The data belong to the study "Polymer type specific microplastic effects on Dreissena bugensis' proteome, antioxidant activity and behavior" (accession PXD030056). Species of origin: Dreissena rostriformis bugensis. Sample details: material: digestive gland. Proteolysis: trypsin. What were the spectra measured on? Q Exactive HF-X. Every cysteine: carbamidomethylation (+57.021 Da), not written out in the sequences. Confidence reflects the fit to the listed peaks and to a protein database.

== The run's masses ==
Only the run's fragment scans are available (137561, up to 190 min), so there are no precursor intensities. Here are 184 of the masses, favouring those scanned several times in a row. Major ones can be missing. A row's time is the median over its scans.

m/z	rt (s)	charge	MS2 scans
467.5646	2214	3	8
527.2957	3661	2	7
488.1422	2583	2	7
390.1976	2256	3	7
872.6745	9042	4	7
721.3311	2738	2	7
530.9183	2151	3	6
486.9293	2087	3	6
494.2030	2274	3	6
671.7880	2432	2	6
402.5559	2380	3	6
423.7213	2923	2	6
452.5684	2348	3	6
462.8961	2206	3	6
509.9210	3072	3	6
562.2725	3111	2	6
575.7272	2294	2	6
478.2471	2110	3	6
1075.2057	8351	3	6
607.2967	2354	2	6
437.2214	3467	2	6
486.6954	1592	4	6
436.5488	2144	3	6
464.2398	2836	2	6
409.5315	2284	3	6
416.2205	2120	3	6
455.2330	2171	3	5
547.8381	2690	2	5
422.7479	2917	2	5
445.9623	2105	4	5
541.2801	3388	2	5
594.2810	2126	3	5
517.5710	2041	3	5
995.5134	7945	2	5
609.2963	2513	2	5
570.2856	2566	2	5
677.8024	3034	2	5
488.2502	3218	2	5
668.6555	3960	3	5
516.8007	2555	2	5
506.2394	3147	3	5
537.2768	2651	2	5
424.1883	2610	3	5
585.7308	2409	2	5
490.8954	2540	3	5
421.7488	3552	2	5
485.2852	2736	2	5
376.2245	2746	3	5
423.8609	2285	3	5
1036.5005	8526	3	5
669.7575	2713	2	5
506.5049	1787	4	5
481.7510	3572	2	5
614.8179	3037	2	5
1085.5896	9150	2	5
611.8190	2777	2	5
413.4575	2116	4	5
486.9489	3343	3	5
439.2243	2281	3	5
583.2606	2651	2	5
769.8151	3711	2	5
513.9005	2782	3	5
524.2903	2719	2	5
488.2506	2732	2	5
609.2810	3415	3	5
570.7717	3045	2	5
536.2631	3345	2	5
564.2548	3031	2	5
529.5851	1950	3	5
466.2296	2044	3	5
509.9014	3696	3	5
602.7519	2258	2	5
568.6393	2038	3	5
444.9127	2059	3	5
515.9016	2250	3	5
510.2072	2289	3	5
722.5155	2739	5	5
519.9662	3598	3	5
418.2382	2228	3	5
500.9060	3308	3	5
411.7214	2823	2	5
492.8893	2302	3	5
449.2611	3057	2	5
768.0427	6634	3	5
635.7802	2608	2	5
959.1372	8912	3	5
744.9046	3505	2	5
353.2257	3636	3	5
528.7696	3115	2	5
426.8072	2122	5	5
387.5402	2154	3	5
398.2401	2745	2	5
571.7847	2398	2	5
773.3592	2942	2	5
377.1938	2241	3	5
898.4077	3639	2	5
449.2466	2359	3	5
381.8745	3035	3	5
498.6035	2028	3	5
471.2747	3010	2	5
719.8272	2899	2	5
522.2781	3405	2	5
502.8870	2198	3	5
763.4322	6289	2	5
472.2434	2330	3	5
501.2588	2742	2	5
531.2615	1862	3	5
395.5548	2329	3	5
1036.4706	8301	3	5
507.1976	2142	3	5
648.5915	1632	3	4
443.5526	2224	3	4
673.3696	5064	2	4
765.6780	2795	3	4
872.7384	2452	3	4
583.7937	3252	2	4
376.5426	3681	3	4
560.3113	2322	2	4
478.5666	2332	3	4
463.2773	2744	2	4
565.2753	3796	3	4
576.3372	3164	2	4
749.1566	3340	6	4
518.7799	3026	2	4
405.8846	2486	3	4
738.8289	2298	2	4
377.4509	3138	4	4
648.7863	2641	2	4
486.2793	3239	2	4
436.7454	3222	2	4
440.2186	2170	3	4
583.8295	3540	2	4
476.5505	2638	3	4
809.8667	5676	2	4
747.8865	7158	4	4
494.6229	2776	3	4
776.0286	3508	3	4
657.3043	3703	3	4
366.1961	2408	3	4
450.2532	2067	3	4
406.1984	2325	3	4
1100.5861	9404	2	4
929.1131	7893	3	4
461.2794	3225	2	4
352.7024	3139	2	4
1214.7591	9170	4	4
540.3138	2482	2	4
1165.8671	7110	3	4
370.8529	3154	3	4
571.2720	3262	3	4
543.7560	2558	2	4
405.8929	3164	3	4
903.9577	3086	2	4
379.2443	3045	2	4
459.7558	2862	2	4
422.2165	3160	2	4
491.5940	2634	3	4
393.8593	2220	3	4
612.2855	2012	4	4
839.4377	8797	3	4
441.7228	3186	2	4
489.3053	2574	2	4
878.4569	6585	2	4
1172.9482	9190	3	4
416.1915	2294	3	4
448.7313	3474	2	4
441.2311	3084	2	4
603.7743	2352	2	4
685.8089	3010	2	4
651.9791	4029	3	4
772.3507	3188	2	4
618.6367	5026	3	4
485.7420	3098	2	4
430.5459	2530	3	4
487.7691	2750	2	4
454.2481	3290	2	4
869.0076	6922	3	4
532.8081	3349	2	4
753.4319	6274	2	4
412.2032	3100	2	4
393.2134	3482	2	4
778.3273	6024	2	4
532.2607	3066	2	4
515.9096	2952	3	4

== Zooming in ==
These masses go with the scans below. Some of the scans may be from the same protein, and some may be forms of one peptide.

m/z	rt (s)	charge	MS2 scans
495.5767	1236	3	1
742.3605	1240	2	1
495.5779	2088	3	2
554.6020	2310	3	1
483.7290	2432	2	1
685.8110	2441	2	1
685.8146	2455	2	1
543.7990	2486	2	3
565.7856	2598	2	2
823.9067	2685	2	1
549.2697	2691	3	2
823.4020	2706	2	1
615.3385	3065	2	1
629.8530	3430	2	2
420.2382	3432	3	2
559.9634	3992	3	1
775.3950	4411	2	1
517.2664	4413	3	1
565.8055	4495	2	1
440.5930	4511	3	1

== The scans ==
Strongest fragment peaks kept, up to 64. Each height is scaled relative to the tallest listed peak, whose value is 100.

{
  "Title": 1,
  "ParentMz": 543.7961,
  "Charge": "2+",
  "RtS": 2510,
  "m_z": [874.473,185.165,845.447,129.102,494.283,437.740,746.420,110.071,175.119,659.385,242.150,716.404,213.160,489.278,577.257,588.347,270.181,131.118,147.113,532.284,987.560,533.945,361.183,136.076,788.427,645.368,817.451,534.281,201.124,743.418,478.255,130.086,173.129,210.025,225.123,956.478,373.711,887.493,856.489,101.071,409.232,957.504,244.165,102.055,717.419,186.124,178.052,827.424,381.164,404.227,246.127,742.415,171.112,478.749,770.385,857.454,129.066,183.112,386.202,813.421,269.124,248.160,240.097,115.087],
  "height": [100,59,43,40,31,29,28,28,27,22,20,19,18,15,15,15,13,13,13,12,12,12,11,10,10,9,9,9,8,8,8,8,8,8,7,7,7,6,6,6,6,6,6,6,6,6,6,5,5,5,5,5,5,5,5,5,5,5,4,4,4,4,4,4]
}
Marked peaks: 101.07 -> imm Q; 102.06 -> imm E; 175.12 -> y1; 225.12 -> b2-NH3; 242.15 -> b2; 404.23 -> y3; 478.26 -> y8-H2O++; 532.28 -> y4; 645.37 -> y5; 716.40 -> y6; 845.45 -> y7; 956.48 -> y8-NH3
Match: LQEALQQTR
Certainty: 0.99
Also possible: none found

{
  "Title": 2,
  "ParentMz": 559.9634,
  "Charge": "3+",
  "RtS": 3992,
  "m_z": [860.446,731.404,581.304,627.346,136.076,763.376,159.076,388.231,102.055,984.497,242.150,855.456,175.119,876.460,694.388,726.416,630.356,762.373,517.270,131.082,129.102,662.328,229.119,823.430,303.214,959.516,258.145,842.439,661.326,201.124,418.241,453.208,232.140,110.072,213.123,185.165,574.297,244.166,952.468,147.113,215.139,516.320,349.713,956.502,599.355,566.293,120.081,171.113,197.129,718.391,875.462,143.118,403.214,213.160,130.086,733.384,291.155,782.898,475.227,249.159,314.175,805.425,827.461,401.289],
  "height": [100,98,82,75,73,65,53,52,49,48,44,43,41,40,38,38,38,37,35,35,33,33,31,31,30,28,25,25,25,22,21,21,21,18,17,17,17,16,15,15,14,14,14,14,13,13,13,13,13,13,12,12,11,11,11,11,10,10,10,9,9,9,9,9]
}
Marked peaks: 102.06 -> imm E; 129.10 -> y1-H2O; 130.09 -> y1-NH3; 136.08 -> imm Y; 147.11 -> y1; 185.17 -> a2; 213.16 -> b2; 291.16 -> y4++; 303.21 -> y2; 314.18 -> b5++; 403.21 -> y6-H2O++; 418.24 -> y3; 517.27 -> y8-H2O++; 581.30 -> y4; 599.36 -> a5; 627.35 -> b5; 694.39 -> y5; 726.42 -> b6; 782.90 -> y12++; 805.43 -> y6-H2O; 823.43 -> y6; 827.46 -> a7; 855.46 -> b7; 952.47 -> y7; 956.50 -> a8; 984.50 -> b8
Match: IVREEVEELYDRK
Certainty: 0.99
Also possible: none found
Probably co-isolated: AGILTSVQDGR, charge 2, m/z 558.80; its peaks: 175.12 -> y1; 232.14 -> y2; 242.15 -> b3; 475.23 -> y4; 574.30 -> y5; 661.33 -> y6; 762.37 -> y7; 875.46 -> y8

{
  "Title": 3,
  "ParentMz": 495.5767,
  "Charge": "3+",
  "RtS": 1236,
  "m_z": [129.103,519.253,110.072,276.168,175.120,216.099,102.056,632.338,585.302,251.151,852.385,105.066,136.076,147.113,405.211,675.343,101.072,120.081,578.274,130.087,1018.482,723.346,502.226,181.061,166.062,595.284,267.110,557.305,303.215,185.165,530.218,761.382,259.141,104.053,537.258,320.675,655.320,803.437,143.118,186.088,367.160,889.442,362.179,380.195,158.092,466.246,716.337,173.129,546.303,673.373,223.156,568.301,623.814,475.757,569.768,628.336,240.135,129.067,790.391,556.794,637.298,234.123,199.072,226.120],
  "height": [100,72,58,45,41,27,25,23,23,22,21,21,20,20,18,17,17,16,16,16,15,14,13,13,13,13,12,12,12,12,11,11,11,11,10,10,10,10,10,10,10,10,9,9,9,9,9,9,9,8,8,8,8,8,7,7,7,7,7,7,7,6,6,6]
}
Marked peaks: 101.07 -> imm Q; 102.06 -> imm E; 110.07 -> imm H; 158.09 -> y1-NH3; 175.12 -> y1; 199.07 -> b2-NH3; 216.10 -> b2; 223.16 -> IH-CO internal; 251.15 -> IH internal; 259.14 -> y2-NH3; 267.11 -> HE internal; 276.17 -> y2; 362.18 -> b6++; 380.20 -> IHE internal; 405.21 -> y3; 466.25 -> b4; 502.23 -> y4-NH3; 519.25 -> y4; 569.77 -> y9-NH3++; 578.27 -> y9++; 595.28 -> b5; 632.34 -> y5; 723.35 -> b6; 761.38 -> y6; 852.39 -> b7; 889.44 -> y7; 1018.48 -> y8
Match: SQIHEQELNETR as its M+1 isotope
Certainty: 0.99
Also possible: none found

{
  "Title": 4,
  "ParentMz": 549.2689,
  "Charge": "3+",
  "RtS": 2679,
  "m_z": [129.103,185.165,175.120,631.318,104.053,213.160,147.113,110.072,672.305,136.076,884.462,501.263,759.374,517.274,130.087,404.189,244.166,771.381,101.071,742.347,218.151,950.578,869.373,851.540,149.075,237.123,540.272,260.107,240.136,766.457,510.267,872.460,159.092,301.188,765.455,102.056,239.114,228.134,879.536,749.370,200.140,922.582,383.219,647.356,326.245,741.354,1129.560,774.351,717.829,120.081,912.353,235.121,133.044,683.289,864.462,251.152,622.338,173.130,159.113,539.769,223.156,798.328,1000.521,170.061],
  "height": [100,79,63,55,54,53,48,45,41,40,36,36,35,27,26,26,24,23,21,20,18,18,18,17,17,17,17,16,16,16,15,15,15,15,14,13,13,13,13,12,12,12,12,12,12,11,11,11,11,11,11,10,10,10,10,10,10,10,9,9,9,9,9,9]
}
Marked peaks: 101.07 -> imm Q; 102.06 -> imm E; 104.05 -> imm M; 175.12 -> y1; 260.11 -> b2; 404.19 -> y3; 517.27 -> y4; 631.32 -> y5; 742.35 -> y6-NH3; 749.37 -> y12-NH3++; 759.37 -> y6; 774.35 -> b6; 872.46 -> y7; 1000.52 -> y8; 1129.56 -> y9
Match: MQEKEQLQNLNDR
Certainty: 0.99
Also possible: none found

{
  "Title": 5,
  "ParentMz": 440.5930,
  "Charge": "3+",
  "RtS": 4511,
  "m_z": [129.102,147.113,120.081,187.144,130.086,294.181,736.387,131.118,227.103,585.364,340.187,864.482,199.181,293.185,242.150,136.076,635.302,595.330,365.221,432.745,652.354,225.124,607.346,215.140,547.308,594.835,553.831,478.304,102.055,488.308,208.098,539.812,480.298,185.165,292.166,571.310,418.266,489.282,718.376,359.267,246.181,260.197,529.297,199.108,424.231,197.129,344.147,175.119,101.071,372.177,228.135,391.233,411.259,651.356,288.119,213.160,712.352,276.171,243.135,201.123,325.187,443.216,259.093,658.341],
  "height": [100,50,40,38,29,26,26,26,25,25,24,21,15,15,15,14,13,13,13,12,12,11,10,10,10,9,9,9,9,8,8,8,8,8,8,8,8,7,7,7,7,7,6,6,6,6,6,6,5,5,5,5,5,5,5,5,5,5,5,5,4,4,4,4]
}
Marked peaks: 101.07 -> imm Q; 102.06 -> imm E; 120.08 -> imm F; 129.10 -> y1-H2O; 130.09 -> y1-NH3; 147.11 -> y1; 225.12 -> b2-NH3; 242.15 -> b2; 276.17 -> y2-H2O; 294.18 -> y2; 325.19 -> b3-H2O; 365.22 -> y3; 372.18 -> EEL internal; 424.23 -> y7-NH3++; 432.75 -> y7++; 443.22 -> EELA internal; 478.30 -> y4; 489.28 -> y8++; 539.81 -> y9++; 594.84 -> y10-H2O++; 595.33 -> y10-NH3++; 607.35 -> y5; 718.38 -> y6-H2O; 736.39 -> y6; 864.48 -> y7
Match: IQTLKEELAFK
Certainty: 0.90
Also possible: none found

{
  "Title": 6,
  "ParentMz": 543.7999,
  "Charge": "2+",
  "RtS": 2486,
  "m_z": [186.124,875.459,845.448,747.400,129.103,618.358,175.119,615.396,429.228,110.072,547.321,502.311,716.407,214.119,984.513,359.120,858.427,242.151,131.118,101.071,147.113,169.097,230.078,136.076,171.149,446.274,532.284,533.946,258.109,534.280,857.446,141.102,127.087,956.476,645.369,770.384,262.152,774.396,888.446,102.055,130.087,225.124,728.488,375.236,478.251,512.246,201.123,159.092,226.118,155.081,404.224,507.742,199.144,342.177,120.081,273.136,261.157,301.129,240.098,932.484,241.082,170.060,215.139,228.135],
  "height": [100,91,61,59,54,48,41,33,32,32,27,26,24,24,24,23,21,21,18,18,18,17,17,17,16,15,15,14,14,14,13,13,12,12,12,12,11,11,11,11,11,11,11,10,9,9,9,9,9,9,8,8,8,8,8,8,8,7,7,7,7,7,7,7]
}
The same precursor as scan 1 and at about the same time. Shared peaks include that scan's b2, y1, y3, y4, y5, y6 and y7.
Marked peaks: 101.07 -> imm Q; 102.06 -> imm E; 175.12 -> y1; 225.12 -> b2-NH3; 242.15 -> b2; 404.22 -> y3; 478.25 -> y8-H2O++; 532.28 -> y4; 645.37 -> y5; 716.41 -> y6; 845.45 -> y7; 956.48 -> y8-NH3
Match: LQEALQQTR
Certainty: 0.99
Also possible: none found

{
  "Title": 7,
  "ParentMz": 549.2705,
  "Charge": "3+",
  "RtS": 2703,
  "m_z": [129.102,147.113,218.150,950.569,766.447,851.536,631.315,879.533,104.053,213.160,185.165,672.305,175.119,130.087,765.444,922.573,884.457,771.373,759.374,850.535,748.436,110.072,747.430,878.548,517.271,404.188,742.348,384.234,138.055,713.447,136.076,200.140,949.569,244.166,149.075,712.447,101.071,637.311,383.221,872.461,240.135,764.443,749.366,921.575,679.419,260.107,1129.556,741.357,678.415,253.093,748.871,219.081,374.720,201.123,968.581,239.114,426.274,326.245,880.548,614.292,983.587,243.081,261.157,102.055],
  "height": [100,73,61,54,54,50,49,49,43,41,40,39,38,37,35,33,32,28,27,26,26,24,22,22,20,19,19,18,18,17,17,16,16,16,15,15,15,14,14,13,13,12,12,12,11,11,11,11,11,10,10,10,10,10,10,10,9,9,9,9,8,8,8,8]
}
Same precursor as scan 4 and at about the same time. Shared peaks include that scan's b2, y1, y3, y4, y5, y6, y7 and y9.
Marked peaks: 101.07 -> imm Q; 102.06 -> imm E; 104.05 -> imm M; 175.12 -> y1; 243.08 -> b2-NH3; 260.11 -> b2; 404.19 -> y3; 517.27 -> y4; 614.29 -> y5-NH3; 631.32 -> y5; 741.36 -> y6-H2O; 742.35 -> y6-NH3; 748.87 -> y12-H2O++; 749.37 -> y12-NH3++; 759.37 -> y6; 872.46 -> y7; 1129.56 -> y9
Match: MQEKEQLQNLNDR
Certainty: 0.99
Also possible: none found

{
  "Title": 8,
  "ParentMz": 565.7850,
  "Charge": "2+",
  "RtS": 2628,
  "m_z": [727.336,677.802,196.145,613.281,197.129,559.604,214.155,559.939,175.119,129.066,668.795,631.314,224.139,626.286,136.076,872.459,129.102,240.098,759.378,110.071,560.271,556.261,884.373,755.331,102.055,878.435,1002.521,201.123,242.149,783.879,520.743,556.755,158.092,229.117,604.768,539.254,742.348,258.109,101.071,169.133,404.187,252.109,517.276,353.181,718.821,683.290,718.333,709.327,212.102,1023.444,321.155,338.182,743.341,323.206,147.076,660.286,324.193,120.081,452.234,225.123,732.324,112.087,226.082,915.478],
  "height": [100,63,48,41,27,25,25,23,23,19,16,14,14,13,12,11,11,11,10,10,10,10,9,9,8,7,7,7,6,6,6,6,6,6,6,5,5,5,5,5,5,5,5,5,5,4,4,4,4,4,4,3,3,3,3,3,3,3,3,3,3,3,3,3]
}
Marked peaks: 101.07 -> imm Q; 102.06 -> a1; 112.09 -> imm R-NH3; 158.09 -> y1-NH3; 175.12 -> y1; 240.10 -> b2-H2O; 258.11 -> b2; 353.18 -> b3-H2O; 404.19 -> y3; 517.28 -> y4; 631.31 -> y5; 742.35 -> y6-NH3; 759.38 -> y6; 872.46 -> y7
Match: EQLQNLNDR as its M+1 isotope
Certainty: 0.90
Also possible: none found

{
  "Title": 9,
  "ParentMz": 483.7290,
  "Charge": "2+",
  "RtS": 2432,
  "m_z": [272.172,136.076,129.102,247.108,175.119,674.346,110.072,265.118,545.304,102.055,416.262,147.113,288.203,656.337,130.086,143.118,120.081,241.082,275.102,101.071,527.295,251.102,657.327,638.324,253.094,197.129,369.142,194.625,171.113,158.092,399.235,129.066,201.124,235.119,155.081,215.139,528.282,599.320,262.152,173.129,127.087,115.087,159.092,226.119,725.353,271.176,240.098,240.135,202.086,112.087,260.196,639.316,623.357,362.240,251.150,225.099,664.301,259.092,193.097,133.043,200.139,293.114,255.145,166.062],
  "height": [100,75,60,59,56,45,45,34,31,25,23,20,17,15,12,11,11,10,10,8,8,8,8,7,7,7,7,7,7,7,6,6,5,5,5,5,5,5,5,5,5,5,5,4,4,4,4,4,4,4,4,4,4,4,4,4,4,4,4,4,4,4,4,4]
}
Marked peaks: 101.07 -> imm Q; 102.06 -> a1; 112.09 -> imm R-NH3; 136.08 -> imm Y; 158.09 -> y1-NH3; 175.12 -> y1; 241.08 -> EE-H2O internal; 259.09 -> EE internal; 265.12 -> a2; 271.18 -> y2-NH3; 275.10 -> b2-H2O; 288.20 -> y2; 293.11 -> b2; 399.24 -> y3-NH3; 416.26 -> y3; 527.30 -> y4-H2O; 528.28 -> y4-NH3; 545.30 -> y4; 656.34 -> y5-H2O; 674.35 -> y5
Match: EYEEQIR
Certainty: 0.99
Also possible: none found

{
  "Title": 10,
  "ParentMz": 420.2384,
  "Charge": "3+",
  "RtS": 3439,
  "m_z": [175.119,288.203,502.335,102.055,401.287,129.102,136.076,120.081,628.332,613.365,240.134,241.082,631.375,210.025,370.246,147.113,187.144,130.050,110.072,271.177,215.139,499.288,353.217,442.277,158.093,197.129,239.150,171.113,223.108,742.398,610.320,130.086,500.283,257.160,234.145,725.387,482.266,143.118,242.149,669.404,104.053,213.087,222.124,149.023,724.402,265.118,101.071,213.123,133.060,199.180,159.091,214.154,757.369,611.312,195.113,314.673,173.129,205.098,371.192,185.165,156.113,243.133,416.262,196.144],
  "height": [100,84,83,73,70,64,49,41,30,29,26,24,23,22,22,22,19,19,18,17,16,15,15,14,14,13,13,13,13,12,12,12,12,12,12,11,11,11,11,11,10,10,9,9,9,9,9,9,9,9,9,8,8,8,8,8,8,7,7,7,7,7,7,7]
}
Marked peaks: 101.07 -> imm Q; 102.06 -> imm E; 120.08 -> b2-H2O++; 158.09 -> y1-NH3; 175.12 -> y1; 187.14 -> TL-CO internal; 197.13 -> TL-H2O internal; 214.15 -> QL-CO internal; 215.14 -> TL internal; 239.15 -> b2-H2O; 240.13 -> b2-NH3; 242.15 -> QL internal; 243.13 -> LE internal; 257.16 -> b2; 271.18 -> y2-NH3; 288.20 -> y2; 353.22 -> b3-NH3; 370.25 -> b3; 371.19 -> QLE internal; 401.29 -> y3; 482.27 -> b4-NH3; 499.29 -> b4; 502.34 -> y4; 610.32 -> b5-H2O; 613.37 -> y5-H2O; 628.33 -> b5; 631.38 -> y5; 757.37 -> b6
Match: KQLEEETLLR
Certainty: 0.99
Also possible: none found

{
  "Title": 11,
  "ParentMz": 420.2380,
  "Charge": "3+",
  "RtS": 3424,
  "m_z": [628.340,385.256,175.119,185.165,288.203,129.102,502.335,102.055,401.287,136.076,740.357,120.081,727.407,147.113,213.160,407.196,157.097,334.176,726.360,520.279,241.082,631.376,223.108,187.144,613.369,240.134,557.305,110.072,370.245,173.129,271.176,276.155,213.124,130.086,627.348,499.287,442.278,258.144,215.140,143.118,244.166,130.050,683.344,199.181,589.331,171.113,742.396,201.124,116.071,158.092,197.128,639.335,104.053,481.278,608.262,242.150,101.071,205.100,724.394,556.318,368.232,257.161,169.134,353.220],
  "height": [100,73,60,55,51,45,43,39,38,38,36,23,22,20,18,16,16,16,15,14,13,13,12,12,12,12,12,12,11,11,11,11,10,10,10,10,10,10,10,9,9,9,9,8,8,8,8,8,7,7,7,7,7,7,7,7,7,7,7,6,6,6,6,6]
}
The same precursor as scan 10 and at about the same time. Shared peaks include that scan's b2, b3, b4, y1, y2, y3, y4 and y5.
Marked peaks: 101.07 -> imm Q; 102.06 -> imm E; 120.08 -> b2-H2O++; 158.09 -> y1-NH3; 175.12 -> y1; 187.14 -> TL-CO internal; 197.13 -> TL-H2O internal; 215.14 -> TL internal; 240.13 -> b2-NH3; 242.15 -> QL internal; 257.16 -> b2; 271.18 -> y2-NH3; 288.20 -> y2; 353.22 -> b3-NH3; 370.25 -> b3; 401.29 -> y3; 481.28 -> b4-H2O; 499.29 -> b4; 502.34 -> y4; 613.37 -> y5-H2O; 631.38 -> y5
Match: KQLEEETLLR
Certainty: 0.99
Also possible: none found

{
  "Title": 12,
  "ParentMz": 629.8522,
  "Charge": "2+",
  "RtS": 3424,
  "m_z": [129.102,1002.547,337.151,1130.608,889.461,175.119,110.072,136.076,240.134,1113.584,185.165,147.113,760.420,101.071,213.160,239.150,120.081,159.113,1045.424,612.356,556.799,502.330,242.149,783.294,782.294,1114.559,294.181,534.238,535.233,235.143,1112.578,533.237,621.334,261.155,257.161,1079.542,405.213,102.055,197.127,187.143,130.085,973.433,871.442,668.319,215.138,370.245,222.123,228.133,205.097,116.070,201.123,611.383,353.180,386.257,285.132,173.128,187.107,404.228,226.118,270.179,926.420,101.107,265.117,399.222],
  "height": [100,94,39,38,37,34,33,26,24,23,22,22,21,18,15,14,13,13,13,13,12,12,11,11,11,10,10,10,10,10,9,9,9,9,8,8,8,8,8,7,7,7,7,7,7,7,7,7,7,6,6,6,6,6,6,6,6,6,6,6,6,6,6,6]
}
The same neutral mass as scan 11, at another charge and at about the same time. Recurring here: scan 11's b2, b3, y1 and y4.
Marked peaks: 101.07 -> imm Q; 101.11 -> a1; 102.06 -> imm E; 175.12 -> y1; 239.15 -> b2-H2O; 240.13 -> b2-NH3; 257.16 -> b2; 370.25 -> b3; 502.33 -> y4; 556.80 -> y9-H2O++; 760.42 -> y6; 889.46 -> y7; 1002.55 -> y8; 1113.58 -> y9-NH3; 1130.61 -> y9
Match: KQLEEETLLR
Certainty: 0.99
Also possible: none found

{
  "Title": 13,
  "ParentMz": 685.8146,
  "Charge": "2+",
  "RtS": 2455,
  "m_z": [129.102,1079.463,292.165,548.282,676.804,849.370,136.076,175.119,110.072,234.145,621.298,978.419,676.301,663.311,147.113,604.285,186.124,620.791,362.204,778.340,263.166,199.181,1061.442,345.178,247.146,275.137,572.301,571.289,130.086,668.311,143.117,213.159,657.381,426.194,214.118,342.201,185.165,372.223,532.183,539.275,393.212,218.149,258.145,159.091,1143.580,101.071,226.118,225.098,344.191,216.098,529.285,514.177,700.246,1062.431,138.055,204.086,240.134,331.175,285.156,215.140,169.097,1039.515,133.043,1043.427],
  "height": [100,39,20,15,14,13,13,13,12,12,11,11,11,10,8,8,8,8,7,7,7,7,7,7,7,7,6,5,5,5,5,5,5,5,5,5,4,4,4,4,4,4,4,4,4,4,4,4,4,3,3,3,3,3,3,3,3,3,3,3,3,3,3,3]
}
Marked peaks: 101.07 -> imm Q; 129.10 -> y1-H2O; 130.09 -> y1-NH3; 136.08 -> imm Y; 147.11 -> y1; 159.09 -> imm W; 216.10 -> QS internal; 234.15 -> y2; 275.14 -> b2-NH3; 292.17 -> b2; 344.19 -> y3-H2O; 345.18 -> y3-NH3; 362.20 -> y3; 393.21 -> b3; 548.28 -> y4; 604.29 -> y10++; 663.31 -> y5; 676.80 -> prec-H2O++; 778.34 -> y6; 849.37 -> y7; 978.42 -> y8; 1061.44 -> y9-H2O; 1062.43 -> y9-NH3; 1079.46 -> y9
Match: YKTEADDWQSK
Certainty: 0.99
Also possible: none found

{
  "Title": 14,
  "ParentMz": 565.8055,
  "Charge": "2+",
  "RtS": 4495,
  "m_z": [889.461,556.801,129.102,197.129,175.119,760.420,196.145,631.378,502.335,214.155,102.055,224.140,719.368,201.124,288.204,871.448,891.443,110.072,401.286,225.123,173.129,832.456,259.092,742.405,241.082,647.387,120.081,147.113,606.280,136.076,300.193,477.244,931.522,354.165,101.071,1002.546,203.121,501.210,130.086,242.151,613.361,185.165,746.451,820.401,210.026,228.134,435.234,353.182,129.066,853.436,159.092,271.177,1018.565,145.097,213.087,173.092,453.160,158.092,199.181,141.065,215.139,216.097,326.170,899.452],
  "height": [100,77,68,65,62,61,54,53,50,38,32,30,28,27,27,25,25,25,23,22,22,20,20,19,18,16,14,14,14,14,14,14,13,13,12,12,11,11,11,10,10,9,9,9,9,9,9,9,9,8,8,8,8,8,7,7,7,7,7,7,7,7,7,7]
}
Relative to scan 12, this peptide measures about 128.09 Da lighter. Recurring here: scan 12's y1, y4, y6, y7 and y8. Moved by the same mass: that scan's b3 to 242.15 (b2 here).
Marked peaks: 101.07 -> a1; 102.06 -> imm E; 158.09 -> y1-NH3; 175.12 -> y1; 197.13 -> TL-H2O internal; 214.16 -> a2; 215.14 -> TL internal; 224.14 -> b2-H2O; 225.12 -> b2-NH3; 241.08 -> EE-H2O internal; 242.15 -> b2; 259.09 -> EE internal; 271.18 -> y2-NH3; 288.20 -> y2; 353.18 -> b3-H2O; 354.17 -> b3-NH3; 401.29 -> y3; 502.34 -> y4; 556.80 -> prec-H2O++; 613.36 -> y5-H2O; 631.38 -> y5; 742.41 -> y6-H2O; 760.42 -> y6; 871.45 -> y7-H2O; 889.46 -> y7; 1002.55 -> y8
Match: QLEEETLLR
Certainty: 0.99
Also possible: none found

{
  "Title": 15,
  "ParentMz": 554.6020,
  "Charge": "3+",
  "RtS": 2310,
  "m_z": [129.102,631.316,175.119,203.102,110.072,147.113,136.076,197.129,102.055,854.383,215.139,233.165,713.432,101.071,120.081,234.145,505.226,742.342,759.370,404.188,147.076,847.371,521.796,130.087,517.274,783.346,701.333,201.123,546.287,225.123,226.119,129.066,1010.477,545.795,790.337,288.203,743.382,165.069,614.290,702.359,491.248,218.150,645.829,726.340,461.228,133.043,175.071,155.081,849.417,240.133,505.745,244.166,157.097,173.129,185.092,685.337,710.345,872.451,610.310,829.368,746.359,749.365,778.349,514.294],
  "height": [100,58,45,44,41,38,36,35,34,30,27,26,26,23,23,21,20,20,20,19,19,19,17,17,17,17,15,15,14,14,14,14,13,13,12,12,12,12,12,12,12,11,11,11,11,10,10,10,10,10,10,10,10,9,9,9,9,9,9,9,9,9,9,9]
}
Compared with scan 7, this peptide measures about 15.99 Da heavier. Shared peaks include scan 7's y1, y3, y4, y5, y6 and y7.
Marked peaks: 101.07 -> imm Q; 102.06 -> imm E; 175.12 -> y1; 404.19 -> y3; 517.27 -> y4; 614.29 -> y5-NH3; 631.32 -> y5; 685.34 -> y11-NH3++; 726.34 -> b6-CH4SO; 742.34 -> y6-NH3; 749.37 -> y12-NH3++; 759.37 -> y6; 790.34 -> b6; 872.45 -> y7
Match: M(ox)QEKEQLQNLNDR
Certainty: 0.99
Also possible: none found

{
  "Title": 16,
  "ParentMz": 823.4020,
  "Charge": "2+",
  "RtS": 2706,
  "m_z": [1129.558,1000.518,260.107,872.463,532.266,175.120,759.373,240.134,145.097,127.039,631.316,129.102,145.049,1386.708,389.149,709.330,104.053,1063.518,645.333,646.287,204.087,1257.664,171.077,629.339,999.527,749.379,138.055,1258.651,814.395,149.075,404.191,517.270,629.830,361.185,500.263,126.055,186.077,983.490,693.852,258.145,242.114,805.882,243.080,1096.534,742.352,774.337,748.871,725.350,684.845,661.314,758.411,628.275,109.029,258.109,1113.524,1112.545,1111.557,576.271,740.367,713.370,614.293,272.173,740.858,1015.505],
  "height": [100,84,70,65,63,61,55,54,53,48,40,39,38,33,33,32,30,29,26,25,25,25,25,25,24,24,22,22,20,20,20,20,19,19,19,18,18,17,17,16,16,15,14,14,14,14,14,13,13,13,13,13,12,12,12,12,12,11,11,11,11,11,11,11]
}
Same neutral mass as scan 7, at another charge and at about the same time. Recurring here: scan 7's b2, y1, y3, y4, y5, y6, y7 and y9.
Marked peaks: 104.05 -> imm M; 175.12 -> y1; 240.13 -> EK-H2O internal; 243.08 -> b2-NH3; 258.11 -> QE internal; 258.15 -> EK internal; 260.11 -> b2; 389.15 -> b3; 404.19 -> y3; 517.27 -> y4; 614.29 -> y5-NH3; 628.28 -> b5-H2O; 629.34 -> y10++; 631.32 -> y5; 646.29 -> b5; 684.85 -> y11-H2O++; 693.85 -> y11++; 742.35 -> y6-NH3; 748.87 -> y12-H2O++; 749.38 -> y12-NH3++; 759.37 -> y6; 774.34 -> b6; 814.40 -> prec-H2O++; 872.46 -> y7; 983.49 -> y8-NH3; 1000.52 -> y8; 1015.51 -> b8; 1111.56 -> y9-H2O; 1112.55 -> y9-NH3; 1129.56 -> y9; 1257.66 -> y10; 1386.71 -> y11
Match: MQEKEQLQNLNDR
Certainty: 0.99
Also possible: none found

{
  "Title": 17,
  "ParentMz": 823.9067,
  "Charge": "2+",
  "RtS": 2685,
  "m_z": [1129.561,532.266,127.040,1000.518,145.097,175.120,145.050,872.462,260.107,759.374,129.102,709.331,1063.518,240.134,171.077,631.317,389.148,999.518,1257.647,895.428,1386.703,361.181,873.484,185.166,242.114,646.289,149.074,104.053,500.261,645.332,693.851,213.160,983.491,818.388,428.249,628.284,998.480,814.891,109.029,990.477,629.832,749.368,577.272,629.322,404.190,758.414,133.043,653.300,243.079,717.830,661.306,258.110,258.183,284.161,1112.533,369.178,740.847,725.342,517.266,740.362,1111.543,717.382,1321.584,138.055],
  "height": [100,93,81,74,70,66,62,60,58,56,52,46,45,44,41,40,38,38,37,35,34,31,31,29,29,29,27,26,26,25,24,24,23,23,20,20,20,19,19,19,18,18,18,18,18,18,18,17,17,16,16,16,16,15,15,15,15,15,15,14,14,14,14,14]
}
Marked peaks: 104.05 -> imm M; 175.12 -> y1; 243.08 -> b2-NH3; 258.11 -> QE internal; 260.11 -> b2; 389.15 -> b3; 404.19 -> y3; 517.27 -> y4; 628.28 -> b5-H2O; 629.32 -> y10++; 631.32 -> y5; 646.29 -> b5; 693.85 -> y11++; 749.37 -> y12-NH3++; 759.37 -> y6; 814.89 -> prec-NH3++; 872.46 -> y7; 983.49 -> y8-NH3; 1000.52 -> y8; 1111.54 -> y9-H2O; 1112.53 -> y9-NH3; 1129.56 -> y9; 1257.65 -> y10; 1386.70 -> y11
Match: MQEKEQLQNLNDR as its M+1 isotope
Certainty: 0.99
Also possible: none found

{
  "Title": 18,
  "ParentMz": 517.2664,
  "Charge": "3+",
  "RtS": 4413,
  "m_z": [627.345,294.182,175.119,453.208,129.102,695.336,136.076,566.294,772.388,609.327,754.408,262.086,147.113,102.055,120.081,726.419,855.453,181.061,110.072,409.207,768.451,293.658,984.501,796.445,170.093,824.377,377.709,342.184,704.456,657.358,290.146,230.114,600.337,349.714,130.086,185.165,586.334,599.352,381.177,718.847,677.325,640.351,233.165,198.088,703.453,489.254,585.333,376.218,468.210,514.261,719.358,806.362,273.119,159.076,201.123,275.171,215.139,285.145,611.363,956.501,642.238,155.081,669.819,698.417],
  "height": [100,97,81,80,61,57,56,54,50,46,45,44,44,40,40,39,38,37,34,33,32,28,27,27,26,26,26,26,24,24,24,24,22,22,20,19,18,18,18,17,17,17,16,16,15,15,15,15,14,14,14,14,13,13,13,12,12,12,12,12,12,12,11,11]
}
Against scan 2, this peptide measures about 128.09 Da lighter. The peaks in common include scan 2's b5, b6, b7 and b8. Moved by the same mass: scan 2's y2 to 175.12 (y1 here), y3 to 290.15 (y2 here), y4 to 453.21 (y3 here), y5 to 566.29 (y4 here), y6 to 695.34 (y5 here).
Marked peaks: 102.06 -> imm E; 136.08 -> imm Y; 175.12 -> y1; 185.17 -> a2; 273.12 -> y2-NH3; 290.15 -> y2; 453.21 -> y3; 514.26 -> VREE internal; 566.29 -> y4; 599.35 -> a5; 627.35 -> b5; 677.33 -> y5-H2O; 695.34 -> y5; 698.42 -> a6; 718.85 -> y11++; 726.42 -> b6; 806.36 -> y6-H2O; 824.38 -> y6; 855.45 -> b7; 956.50 -> a8; 984.50 -> b8
Match: IVREEVEELYDR
Certainty: 0.99
Also possible: none found

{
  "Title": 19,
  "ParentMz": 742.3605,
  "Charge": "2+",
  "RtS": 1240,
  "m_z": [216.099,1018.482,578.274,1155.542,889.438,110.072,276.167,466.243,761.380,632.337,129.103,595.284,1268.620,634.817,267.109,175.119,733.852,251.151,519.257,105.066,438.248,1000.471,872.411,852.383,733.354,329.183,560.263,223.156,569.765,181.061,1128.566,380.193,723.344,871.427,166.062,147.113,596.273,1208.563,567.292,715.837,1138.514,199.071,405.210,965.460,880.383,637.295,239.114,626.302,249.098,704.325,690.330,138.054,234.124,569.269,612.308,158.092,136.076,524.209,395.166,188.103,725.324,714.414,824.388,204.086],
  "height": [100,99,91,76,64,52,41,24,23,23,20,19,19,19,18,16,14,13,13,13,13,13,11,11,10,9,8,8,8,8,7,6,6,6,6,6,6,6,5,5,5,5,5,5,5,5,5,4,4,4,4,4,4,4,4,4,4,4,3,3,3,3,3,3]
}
Marked peaks: 110.07 -> imm H; 158.09 -> y1-NH3; 175.12 -> y1; 188.10 -> a2; 199.07 -> b2-NH3; 216.10 -> b2; 223.16 -> IH-CO internal; 239.11 -> HE-CO internal; 249.10 -> HE-H2O internal; 251.15 -> IH internal; 267.11 -> HE internal; 276.17 -> y2; 329.18 -> b3; 380.19 -> IHE internal; 395.17 -> HEQ internal; 405.21 -> y3; 438.25 -> a4; 466.24 -> b4; 519.26 -> y4; 524.21 -> HEQE internal; 567.29 -> a5; 569.27 -> y9-H2O++; 569.77 -> y9-NH3++; 578.27 -> y9++; 595.28 -> b5; 596.27 -> b10-NH3++; 626.30 -> y10-NH3++; 632.34 -> y5; 634.82 -> y10++; 690.33 -> y11-NH3++; 723.34 -> b6; 733.35 -> prec-H2O++; 733.85 -> prec-NH3++; 761.38 -> y6; 824.39 -> a7; 852.38 -> b7; 871.43 -> y7-H2O; 872.41 -> y7-NH3; 889.44 -> y7; 1000.47 -> y8-H2O; 1018.48 -> y8; 1138.51 -> y9-NH3; 1155.54 -> y9; 1208.56 -> b10; 1268.62 -> y10
Match: SQIHEQELNETR
Certainty: 0.99
Also possible: none found

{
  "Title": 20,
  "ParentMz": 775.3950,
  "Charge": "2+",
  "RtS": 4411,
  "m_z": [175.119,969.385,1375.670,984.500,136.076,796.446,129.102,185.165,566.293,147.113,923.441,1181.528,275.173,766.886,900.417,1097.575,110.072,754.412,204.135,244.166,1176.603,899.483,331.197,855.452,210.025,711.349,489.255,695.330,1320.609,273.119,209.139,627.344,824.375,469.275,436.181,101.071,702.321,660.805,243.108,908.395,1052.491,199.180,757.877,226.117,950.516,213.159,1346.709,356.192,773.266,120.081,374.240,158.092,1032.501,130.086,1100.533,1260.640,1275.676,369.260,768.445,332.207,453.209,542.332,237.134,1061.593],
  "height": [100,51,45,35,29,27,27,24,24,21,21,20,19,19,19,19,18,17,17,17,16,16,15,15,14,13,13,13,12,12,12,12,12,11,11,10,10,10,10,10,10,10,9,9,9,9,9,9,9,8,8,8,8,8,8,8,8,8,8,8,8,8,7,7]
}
The same neutral mass as scan 18, in a different charge state and at about the same time. The peaks in common include scan 18's b5, b7, b8, y1, y3, y4, y5 and y6.
Marked peaks: 136.08 -> imm Y; 158.09 -> y1-NH3; 175.12 -> y1; 185.17 -> a2; 213.16 -> b2; 273.12 -> y2-NH3; 369.26 -> b3; 436.18 -> y3-NH3; 453.21 -> y3; 566.29 -> y4; 627.34 -> b5; 660.81 -> y10-NH3++; 695.33 -> y5; 766.89 -> prec-NH3++; 824.38 -> y6; 855.45 -> b7; 923.44 -> y7; 984.50 -> b8; 1052.49 -> y8; 1097.58 -> b9; 1181.53 -> y9; 1260.64 -> b10; 1320.61 -> y10-NH3; 1375.67 -> b11
Match: IVREEVEELYDR
Certainty: 0.99
Also possible: none found

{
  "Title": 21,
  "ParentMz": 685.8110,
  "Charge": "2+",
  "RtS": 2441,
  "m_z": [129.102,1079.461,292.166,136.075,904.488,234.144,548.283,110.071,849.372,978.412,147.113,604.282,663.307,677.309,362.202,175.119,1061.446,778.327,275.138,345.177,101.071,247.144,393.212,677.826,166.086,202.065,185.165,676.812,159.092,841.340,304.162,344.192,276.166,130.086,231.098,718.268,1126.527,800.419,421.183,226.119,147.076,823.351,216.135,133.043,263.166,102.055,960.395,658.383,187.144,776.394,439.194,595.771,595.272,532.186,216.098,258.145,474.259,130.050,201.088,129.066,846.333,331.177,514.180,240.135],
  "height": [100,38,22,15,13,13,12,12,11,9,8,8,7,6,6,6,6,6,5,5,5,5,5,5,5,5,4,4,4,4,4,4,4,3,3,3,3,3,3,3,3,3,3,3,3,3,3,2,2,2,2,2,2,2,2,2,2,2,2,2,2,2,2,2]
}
The same precursor as scan 13 and at about the same time. Shared peaks include that scan's y3, y4, y5, y6, y7, y8, y9 and y10++.
Marked peaks: 101.07 -> imm Q; 102.06 -> imm E; 129.10 -> y1-H2O; 130.09 -> y1-NH3; 136.08 -> imm Y; 147.11 -> y1; 159.09 -> imm W; 201.09 -> EA internal; 216.10 -> QS internal; 216.14 -> y2-H2O; 231.10 -> TE internal; 234.14 -> y2; 275.14 -> b2-NH3; 292.17 -> b2; 344.19 -> y3-H2O; 345.18 -> y3-NH3; 362.20 -> y3; 393.21 -> b3; 548.28 -> y4; 595.27 -> y10-H2O++; 595.77 -> y10-NH3++; 604.28 -> y10++; 663.31 -> y5; 676.81 -> prec-H2O++; 677.31 -> prec-H2O++ 13C; 778.33 -> y6; 823.35 -> b7; 849.37 -> y7; 960.40 -> y8-H2O; 978.41 -> y8; 1061.45 -> y9-H2O; 1079.46 -> y9
Match: YKTEADDWQSK
Certainty: 0.99
Also possible: none found

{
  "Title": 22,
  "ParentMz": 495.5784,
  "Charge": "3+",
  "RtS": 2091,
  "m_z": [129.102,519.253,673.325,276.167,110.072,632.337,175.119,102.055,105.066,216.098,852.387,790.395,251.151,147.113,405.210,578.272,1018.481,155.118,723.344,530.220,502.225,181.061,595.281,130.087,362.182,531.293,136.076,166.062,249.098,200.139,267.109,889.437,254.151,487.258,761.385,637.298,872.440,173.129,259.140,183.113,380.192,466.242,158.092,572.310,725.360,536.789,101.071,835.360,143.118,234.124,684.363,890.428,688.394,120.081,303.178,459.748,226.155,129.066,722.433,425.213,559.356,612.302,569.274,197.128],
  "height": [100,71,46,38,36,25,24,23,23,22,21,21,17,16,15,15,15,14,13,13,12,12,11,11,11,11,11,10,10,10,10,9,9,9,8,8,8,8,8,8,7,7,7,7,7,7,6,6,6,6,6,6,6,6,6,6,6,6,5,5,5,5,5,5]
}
Marked peaks: 101.07 -> imm Q; 102.06 -> imm E; 110.07 -> imm H; 158.09 -> y1-NH3; 175.12 -> y1; 216.10 -> b2; 249.10 -> HE-H2O internal; 251.15 -> IH internal; 259.14 -> y2-NH3; 267.11 -> HE internal; 276.17 -> y2; 362.18 -> IHE-H2O internal; 380.19 -> IHE internal; 405.21 -> y3; 466.24 -> b4; 502.23 -> y4-NH3; 519.25 -> y4; 569.27 -> y9-H2O++; 578.27 -> y9++; 595.28 -> b5; 632.34 -> y5; 723.34 -> b6; 761.39 -> y6; 835.36 -> b7-NH3; 852.39 -> b7; 889.44 -> y7; 1018.48 -> y8
Match: SQIHEQELNETR as its M+1 isotope
Certainty: 0.99
Also possible: none found

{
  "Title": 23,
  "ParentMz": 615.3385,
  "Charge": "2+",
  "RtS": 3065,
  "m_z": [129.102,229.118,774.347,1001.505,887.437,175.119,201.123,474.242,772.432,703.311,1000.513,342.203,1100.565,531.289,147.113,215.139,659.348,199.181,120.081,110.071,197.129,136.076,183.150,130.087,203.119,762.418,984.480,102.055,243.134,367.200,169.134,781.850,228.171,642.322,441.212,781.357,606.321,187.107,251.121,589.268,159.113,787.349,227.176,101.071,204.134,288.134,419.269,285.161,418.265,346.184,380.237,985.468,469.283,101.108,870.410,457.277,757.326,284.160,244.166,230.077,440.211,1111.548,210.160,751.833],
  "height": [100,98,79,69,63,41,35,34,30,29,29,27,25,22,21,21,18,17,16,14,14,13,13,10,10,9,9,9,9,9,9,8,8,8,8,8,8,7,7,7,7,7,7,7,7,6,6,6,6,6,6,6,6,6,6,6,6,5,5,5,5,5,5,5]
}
Marked peaks: 101.07 -> imm Q; 101.11 -> a1; 175.12 -> y1; 210.16 -> b2-H2O; 228.17 -> b2; 440.21 -> b4-NH3; 531.29 -> y5; 606.32 -> prec-NH3++; 642.32 -> y6-NH3; 659.35 -> y6; 772.43 -> y7; 984.48 -> y9-NH3; 1001.51 -> y9; 1100.57 -> y10
Match: KVNDLQGALDR as its M+1 isotope
Certainty: 0.99
Also possible: none found

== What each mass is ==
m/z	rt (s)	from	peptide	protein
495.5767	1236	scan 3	SQIHEQELNETR as its M+1 isotope	IF rod domain-containing protein (A0A9D4QLA8)
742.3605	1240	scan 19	SQIHEQELNETR	IF rod domain-containing protein (A0A9D4QLA8)
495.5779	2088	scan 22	SQIHEQELNETR as its M+1 isotope	IF rod domain-containing protein (A0A9D4QLA8)
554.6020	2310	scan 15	M(ox)QEKEQLQNLNDR	IF rod domain-containing protein (A0A9D4QLA8)
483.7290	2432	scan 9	EYEEQIR	IF rod domain-containing protein (A0A9D4QLA8)
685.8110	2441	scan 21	YKTEADDWQSK	IF rod domain-containing protein (A0A9D4QLA8)
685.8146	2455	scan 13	YKTEADDWQSK	IF rod domain-containing protein (A0A9D4QLA8)
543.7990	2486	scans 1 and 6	LQEALQQTR	IF rod domain-containing protein (A0A9D4QLA8)
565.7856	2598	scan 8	EQLQNLNDR as its M+1 isotope	IF rod domain-containing protein (A0A9D4QLA8)
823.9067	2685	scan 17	MQEKEQLQNLNDR as its M+1 isotope	IF rod domain-containing protein (A0A9D4QLA8)
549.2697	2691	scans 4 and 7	MQEKEQLQNLNDR	IF rod domain-containing protein (A0A9D4QLA8)
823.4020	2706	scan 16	MQEKEQLQNLNDR	IF rod domain-containing protein (A0A9D4QLA8)
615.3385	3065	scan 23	KVNDLQGALDR as its M+1 isotope	IF rod domain-containing protein (A0A9D4QLA8)
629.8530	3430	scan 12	KQLEEETLLR	IF rod domain-containing protein (A0A9D4QLA8)
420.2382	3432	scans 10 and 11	KQLEEETLLR	IF rod domain-containing protein (A0A9D4QLA8)
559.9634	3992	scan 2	IVREEVEELYDRK	IF rod domain-containing protein (A0A9D4QLA8)
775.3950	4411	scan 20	IVREEVEELYDR	IF rod domain-containing protein (A0A9D4QLA8)
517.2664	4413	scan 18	IVREEVEELYDR	IF rod domain-containing protein (A0A9D4QLA8)
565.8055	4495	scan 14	QLEEETLLR	IF rod domain-containing protein (A0A9D4QLA8)
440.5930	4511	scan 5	IQTLKEELAFK	IF rod domain-containing protein (A0A9D4QLA8)

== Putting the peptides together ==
- Scans 1, 2, 3, 4, 5, 6, 7, 8, 9, 10, 11, 12, 13, 14, 15, 16, 17, 18, 19, 20, 21, 22 and 23: 12 peptides of IF rod domain-containing protein (DPMN_107716, A0A9D4QLA8, Dreissena polymorpha). These scans cover residues 46-58, 126-136, 198-207, 214-236, 258-266 and 268-297 of its 402 residues.